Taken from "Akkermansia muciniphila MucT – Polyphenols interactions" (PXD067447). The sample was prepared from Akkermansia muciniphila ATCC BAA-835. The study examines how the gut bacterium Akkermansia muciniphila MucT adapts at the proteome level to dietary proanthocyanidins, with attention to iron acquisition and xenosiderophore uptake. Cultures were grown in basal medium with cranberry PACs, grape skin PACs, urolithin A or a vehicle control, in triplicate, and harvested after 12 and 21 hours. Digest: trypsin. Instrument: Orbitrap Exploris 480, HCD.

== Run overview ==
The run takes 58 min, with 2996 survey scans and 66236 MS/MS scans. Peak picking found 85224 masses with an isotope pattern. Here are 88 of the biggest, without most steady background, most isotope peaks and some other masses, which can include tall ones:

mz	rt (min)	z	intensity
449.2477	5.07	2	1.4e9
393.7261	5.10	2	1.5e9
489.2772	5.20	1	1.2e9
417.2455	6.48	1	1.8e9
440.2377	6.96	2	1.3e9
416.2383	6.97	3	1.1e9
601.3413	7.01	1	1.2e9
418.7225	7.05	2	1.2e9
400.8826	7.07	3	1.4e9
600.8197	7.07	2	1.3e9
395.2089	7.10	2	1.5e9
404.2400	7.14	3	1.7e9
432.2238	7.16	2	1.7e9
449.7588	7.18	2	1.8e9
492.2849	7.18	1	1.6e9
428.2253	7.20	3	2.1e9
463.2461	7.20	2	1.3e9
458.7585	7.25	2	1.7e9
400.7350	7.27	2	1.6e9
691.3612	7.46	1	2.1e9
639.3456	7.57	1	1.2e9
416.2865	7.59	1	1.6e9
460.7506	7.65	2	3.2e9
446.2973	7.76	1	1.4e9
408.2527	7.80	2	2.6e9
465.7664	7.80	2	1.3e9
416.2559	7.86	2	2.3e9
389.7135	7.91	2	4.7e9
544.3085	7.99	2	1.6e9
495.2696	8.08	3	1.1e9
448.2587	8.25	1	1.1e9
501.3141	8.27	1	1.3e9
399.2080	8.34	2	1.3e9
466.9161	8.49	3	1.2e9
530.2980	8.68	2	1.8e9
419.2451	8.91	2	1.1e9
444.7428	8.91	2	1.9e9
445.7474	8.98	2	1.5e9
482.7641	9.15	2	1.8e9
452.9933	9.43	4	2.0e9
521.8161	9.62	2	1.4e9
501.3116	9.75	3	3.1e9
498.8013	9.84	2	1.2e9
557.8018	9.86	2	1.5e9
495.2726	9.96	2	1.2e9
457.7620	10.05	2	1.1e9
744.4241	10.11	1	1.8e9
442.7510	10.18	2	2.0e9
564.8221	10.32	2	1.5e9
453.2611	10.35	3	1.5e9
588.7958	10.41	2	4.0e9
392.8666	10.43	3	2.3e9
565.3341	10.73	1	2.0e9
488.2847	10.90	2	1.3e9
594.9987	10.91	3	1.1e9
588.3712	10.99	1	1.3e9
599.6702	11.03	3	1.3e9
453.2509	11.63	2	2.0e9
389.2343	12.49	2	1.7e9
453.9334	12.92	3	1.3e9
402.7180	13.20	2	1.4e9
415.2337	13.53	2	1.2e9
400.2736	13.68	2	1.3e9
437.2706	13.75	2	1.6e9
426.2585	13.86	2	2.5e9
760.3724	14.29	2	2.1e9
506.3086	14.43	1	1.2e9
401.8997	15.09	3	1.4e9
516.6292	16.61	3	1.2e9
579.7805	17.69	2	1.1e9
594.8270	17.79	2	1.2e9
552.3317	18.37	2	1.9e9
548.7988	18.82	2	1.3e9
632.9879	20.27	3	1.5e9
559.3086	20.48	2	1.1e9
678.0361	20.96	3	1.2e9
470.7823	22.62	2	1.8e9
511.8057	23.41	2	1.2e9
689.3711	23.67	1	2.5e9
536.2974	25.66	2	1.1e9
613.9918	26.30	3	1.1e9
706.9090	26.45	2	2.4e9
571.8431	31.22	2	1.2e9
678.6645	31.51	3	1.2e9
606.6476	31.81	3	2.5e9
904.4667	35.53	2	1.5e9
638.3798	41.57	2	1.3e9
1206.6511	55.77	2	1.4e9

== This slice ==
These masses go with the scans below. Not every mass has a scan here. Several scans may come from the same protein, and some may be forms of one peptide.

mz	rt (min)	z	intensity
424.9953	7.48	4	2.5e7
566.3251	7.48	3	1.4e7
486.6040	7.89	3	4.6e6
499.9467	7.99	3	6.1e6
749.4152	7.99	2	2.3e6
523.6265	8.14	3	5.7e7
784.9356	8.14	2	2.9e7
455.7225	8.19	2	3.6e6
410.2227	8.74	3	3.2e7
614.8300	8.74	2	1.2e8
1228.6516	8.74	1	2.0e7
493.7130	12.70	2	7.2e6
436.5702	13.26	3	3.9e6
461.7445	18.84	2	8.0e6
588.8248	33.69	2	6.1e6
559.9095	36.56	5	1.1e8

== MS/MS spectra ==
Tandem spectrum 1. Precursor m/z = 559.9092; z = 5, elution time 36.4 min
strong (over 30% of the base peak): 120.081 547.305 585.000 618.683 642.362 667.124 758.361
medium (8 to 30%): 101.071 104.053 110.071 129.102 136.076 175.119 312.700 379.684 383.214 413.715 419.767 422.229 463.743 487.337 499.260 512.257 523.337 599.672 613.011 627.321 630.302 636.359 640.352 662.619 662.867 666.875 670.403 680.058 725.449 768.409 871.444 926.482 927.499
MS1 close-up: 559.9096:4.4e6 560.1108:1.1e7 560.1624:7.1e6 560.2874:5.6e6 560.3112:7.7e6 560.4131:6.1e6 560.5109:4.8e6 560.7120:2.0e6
Ion assignments: nothing assigned
Candidate peptides: no peptide assigned

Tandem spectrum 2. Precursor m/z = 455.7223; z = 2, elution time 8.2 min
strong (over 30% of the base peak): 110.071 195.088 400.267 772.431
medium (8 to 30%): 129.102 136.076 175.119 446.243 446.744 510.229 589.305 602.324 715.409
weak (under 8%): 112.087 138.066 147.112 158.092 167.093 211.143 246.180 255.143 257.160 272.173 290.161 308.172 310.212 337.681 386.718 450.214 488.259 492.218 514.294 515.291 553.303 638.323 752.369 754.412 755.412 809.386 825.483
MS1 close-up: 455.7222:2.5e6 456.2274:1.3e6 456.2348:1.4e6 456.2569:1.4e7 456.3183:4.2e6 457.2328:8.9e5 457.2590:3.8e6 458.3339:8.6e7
Ion assignments:
immonium R-NH3: 112.09
immonium Y: 136.08
y1-NH3: 158.09
y1: 175.12
y5: 488.26
y6: 589.31
y7: 752.37
y8: 809.39
Candidate peptides: {"TGYTNAAGR": "90%"}

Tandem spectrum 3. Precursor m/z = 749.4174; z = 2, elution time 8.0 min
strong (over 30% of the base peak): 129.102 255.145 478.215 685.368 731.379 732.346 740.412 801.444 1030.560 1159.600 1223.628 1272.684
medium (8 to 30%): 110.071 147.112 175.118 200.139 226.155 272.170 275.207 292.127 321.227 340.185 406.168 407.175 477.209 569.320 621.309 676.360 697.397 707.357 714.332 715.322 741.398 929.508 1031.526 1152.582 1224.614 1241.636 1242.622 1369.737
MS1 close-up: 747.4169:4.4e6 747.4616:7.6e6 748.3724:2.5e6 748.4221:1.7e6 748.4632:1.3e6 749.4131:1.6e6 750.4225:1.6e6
Ion assignments:
y1-H2O: 129.10
y1: 147.11
int. AK: 200.14
b2: 226.16
y2: 275.21
b3-H2O: 321.23
int. PLE: 340.19
b5: 569.32
b14(2+): 676.36
y14(2+): 685.37
b7: 697.40
prec-H2O(2+): 740.41
y8: 801.44
y10: 929.51
y11: 1030.56
b12: 1152.58
y12: 1159.60
b13: 1223.63
y13: 1272.68
y14: 1369.74
Candidate peptides: {"KPLETGAPEASAAKK": "99%"}

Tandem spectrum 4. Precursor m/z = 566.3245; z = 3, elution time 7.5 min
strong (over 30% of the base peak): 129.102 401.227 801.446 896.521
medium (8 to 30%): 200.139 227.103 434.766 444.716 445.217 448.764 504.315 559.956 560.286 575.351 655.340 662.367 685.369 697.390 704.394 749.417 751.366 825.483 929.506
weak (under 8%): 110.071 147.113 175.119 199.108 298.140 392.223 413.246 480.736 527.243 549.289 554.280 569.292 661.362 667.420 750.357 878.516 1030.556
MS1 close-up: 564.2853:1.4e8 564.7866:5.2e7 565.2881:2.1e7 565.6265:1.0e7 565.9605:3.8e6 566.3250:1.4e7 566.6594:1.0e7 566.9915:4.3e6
Compared with scan 3, the neutral mass is about 199.13 Da heavier. Shared peaks include that scan's y1, y8, y10, y11 and y14(2+). Moved by the same mass: scan 3's b7 to 896.52 (b9 here).
Ion assignments:
y1-H2O: 129.10
y1: 147.11
int. PE-CO: 199.11
b2: 200.14
int. PE: 227.10
int. APE: 298.14
y8-H2O(2+): 392.22
y8(2+): 401.23
b8(2+): 413.25
b9(2+): 448.76
y5: 504.32
int. PEASAA: 527.24
int. PLETGA: 569.29
y6: 575.35
b6: 667.42
y14(2+): 685.37
y7: 704.39
y15(2+): 749.42
y8: 801.45
b8: 825.48
b9-H2O: 878.52
b9: 896.52
y10: 929.51
y11: 1030.56
Candidate peptides: {"AKKPLETGAPEASAAKK": "99%"}

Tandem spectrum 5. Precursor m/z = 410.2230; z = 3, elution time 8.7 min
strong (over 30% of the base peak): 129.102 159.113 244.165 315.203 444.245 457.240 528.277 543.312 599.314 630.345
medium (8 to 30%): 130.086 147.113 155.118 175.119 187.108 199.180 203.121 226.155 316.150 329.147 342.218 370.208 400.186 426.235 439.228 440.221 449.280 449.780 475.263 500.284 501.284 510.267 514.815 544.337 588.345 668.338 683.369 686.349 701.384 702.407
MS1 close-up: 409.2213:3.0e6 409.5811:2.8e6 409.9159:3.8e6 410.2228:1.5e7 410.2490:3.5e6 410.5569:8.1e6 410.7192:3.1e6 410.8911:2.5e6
Ion assignments:
y1-H2O: 129.10
y1-NH3: 130.09
y1: 147.11
int. SV-CO: 159.11
int. SV: 187.11
y2-H2O: 226.16
y2: 244.17
y3: 315.20
int. SVE: 316.15
int. AAAD: 329.15
y4-H2O: 426.24
b5-H2O: 439.23
y4: 444.25
b5: 457.24
a6: 500.28
b6-H2O: 510.27
b6: 528.28
y5: 543.31
b7: 599.31
y6: 630.35
b8-H2O: 668.34
y7-H2O: 683.37
b8: 686.35
y7: 701.38
Candidate peptides: {"KAAADAASVEAPK": "99%"}

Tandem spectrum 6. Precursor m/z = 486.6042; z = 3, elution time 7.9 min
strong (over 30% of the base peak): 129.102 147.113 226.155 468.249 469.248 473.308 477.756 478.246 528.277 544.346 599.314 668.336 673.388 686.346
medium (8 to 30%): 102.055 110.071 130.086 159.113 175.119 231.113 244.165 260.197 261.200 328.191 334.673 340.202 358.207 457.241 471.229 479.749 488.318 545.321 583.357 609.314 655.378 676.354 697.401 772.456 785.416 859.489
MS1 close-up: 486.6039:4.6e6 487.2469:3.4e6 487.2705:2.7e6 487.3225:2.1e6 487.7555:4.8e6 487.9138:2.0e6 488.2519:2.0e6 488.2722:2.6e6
Against scan 5, this peptide measures about 229.14 Da heavier. The peaks in common include scan 5's b5, b6, b7, b8 and y1. Shifted by that mass: that scan's y2 to 473.31 (y4 here), y3 to 544.35 (y5 here), y4 to 673.39 (y6 here), y5 to 772.46 (y7 here), y6 to 859.49 (y8 here).
Ion assignments:
immonium E: 102.06
y1-H2O: 129.10
y1-NH3: 130.09
y1: 147.11
int. PK: 226.16
y6-H2O(2+): 328.19
b8-H2O(2+): 334.67
b5: 457.24
y4: 473.31
b6: 528.28
y5: 544.35
b7: 599.31
y6-H2O: 655.38
b8-H2O: 668.34
y6: 673.39
b8: 686.35
y7: 772.46
b9: 785.42
y8: 859.49
Candidate peptides: {"KAAADAASVEAPKTK": "99%"}

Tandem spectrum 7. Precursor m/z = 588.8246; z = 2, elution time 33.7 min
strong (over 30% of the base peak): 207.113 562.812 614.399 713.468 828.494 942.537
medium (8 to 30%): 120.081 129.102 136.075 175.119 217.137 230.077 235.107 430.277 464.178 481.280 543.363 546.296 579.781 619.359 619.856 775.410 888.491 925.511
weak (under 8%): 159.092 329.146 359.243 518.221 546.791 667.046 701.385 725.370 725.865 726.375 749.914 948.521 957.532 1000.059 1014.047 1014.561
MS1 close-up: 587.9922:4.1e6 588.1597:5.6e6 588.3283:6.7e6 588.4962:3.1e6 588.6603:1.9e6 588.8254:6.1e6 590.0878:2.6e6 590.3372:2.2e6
Ion assignments:
immonium F: 120.08
y1: 175.12
a2: 207.11
int. ND: 230.08
b2: 235.11
int. NDV: 329.15
y3: 359.24
y4: 430.28
b4: 464.18
y5: 543.36
y6: 614.40
y7: 713.47
y8: 828.49
y9-NH3: 925.51
y9: 942.54
Candidate peptides: {"SFNDVALALAR": "99%"}

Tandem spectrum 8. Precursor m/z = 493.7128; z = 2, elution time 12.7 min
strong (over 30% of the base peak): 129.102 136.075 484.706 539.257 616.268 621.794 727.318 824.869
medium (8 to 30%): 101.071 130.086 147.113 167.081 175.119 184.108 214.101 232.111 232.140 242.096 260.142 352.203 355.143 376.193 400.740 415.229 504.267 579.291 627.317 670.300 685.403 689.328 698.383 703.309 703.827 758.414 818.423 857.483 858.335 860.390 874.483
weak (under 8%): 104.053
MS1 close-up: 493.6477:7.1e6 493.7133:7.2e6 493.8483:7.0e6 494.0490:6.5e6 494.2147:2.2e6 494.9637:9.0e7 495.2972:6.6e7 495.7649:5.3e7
Ion assignments:
a1: 101.07
immonium M: 104.05
immonium Y: 136.08
y1: 175.12
a2: 232.11
b2-H2O: 242.10
y3: 376.19
prec-H2O(2+): 484.71
y4: 539.26
y5: 670.30
y6: 727.32
Candidate peptides: {"QMGMYNSR": "99%"}

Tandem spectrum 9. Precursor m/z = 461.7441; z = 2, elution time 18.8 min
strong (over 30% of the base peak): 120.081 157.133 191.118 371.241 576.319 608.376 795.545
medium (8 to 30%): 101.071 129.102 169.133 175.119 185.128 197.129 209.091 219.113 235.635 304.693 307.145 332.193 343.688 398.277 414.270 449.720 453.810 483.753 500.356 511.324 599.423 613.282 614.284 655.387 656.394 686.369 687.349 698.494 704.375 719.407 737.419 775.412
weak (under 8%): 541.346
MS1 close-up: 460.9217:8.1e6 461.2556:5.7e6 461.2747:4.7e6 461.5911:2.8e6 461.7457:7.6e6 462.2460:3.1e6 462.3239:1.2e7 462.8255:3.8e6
Ion assignments:
immonium Q: 101.07
immonium F: 120.08
y1-H2O: 129.10
a2: 191.12
b2: 219.11
y3: 332.19
y5: 576.32
y6-NH3: 687.35
y6: 704.38
y7: 775.41
Candidate peptides: {"FAQLMNAK": "99%"}
Looks chimeric with: GRFHDLNGIPVR, charge 3, m/z 460.92; its peaks: y1 175.12, y3 371.24, y5 541.35, b5 613.28, y6 655.39

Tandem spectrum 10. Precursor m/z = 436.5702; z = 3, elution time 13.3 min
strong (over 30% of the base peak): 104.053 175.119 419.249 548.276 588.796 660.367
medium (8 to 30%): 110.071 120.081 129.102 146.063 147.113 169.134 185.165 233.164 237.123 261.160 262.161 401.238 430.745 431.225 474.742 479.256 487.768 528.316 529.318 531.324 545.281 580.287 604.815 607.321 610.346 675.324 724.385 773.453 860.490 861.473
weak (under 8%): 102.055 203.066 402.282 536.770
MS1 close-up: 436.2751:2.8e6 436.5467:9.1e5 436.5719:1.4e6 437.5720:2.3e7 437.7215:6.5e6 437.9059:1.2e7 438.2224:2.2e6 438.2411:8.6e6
Ion assignments:
immonium H: 110.07
immonium F: 120.08
y1: 175.12
a2: 185.17
y7(2+): 431.23
y8(2+): 474.74
y9(2+): 548.28
y10(2+): 604.82
y5: 610.35
y6: 724.39
Candidate peptides: {"VLFSHNGLQHR": "99%"}
Looks chimeric with: MSDNSIEEKVR, charge 3, m/z 436.55; its peaks: y3 402.28, y4 531.32, y5 660.37, y6 773.45

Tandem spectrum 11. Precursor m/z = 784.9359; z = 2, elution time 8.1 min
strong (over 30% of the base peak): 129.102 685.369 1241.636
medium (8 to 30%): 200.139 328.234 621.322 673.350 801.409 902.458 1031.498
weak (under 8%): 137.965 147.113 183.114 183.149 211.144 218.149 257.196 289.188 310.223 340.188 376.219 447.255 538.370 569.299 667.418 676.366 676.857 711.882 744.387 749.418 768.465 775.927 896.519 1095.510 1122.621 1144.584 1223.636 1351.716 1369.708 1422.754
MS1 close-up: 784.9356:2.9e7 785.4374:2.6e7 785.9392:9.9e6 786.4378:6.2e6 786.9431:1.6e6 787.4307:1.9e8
Compared with scan 4, the neutral mass is about 128.09 Da lighter. The peaks in common include that scan's b2, b6, b9 and y1. Shifted by that mass: scan 4's y5 to 376.22 (y4 here), y6 to 447.26 (y5 here), y8 to 673.35 (y7 here), y10 to 801.41 (y9 here), y11 to 902.46 (y10 here).
Ion assignments:
y1-H2O: 129.10
y1: 147.11
b2-NH3: 183.11
int. PL-CO: 183.15
b2: 200.14
int. PL: 211.14
y2: 218.15
int. KK: 257.20
y3: 289.19
b3-H2O: 310.22
b3: 328.23
int. PLE: 340.19
y4: 376.22
y5: 447.26
b5: 538.37
y13(2+): 621.32
b6: 667.42
y7: 673.35
b14(2+): 676.37
y14-NH3(2+): 676.86
y14(2+): 685.37
b15(2+): 711.88
y8: 744.39
y15(2+): 749.42
b7: 768.47
prec-H2O(2+): 775.93
y9: 801.41
b9: 896.52
y10: 902.46
y11: 1031.50
b11: 1122.62
y12: 1144.58
y13-H2O: 1223.64
y13: 1241.64
b14: 1351.72
b15: 1422.75
Candidate peptides: {"AKKPLETGAPEASAAK": "99%"}

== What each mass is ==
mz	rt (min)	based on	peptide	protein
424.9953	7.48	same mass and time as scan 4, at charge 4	AKKPLETGAPEASAAKK	Uncharacterized protein (B2UR70)
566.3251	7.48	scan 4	AKKPLETGAPEASAAKK	Uncharacterized protein (B2UR70)
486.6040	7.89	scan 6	KAAADAASVEAPKTK	Uncharacterized protein (B2UR70)
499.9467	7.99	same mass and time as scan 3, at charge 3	KPLETGAPEASAAKK	Uncharacterized protein (B2UR70)
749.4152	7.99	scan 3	KPLETGAPEASAAKK	Uncharacterized protein (B2UR70)
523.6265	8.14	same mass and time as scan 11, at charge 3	AKKPLETGAPEASAAK	Uncharacterized protein (B2UR70)
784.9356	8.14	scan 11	AKKPLETGAPEASAAK	Uncharacterized protein (B2UR70)
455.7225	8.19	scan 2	TGYTNAAGR	Serine-type D-Ala-D-Ala carboxypeptidase (B2UNH0)
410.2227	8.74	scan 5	KAAADAASVEAPK	Uncharacterized protein (B2UR70)
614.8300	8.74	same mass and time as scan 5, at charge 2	KAAADAASVEAPK	Uncharacterized protein (B2UR70)
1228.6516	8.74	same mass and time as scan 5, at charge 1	KAAADAASVEAPK	Uncharacterized protein (B2UR70)
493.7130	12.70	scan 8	QMGMYNSR	Serine-type D-Ala-D-Ala carboxypeptidase (B2UNH0)
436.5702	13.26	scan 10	VLFSHNGLQHR	Serine-type D-Ala-D-Ala carboxypeptidase (B2UNH0)
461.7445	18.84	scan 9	FAQLMNAK	Serine-type D-Ala-D-Ala carboxypeptidase (B2UNH0)
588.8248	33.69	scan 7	SFNDVALALAR	Serine-type D-Ala-D-Ala carboxypeptidase (B2UNH0)
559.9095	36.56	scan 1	unknown	-

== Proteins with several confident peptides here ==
- Scans 2, 7, 8, 9 and 10: 5 peptides of Serine-type D-Ala-D-Ala carboxypeptidase (Amuc_0444, B2UNH0). These scans cover residues 83-93, 152-162, 171-178, 181-188 and 258-266 of its 307 residues.
- Scans 3, 4, 5, 6 and 11: 5 peptides of Uncharacterized protein (Amuc_1129, B2UR70). These scans cover residues 2-18 and 42-56 of its 273 residues.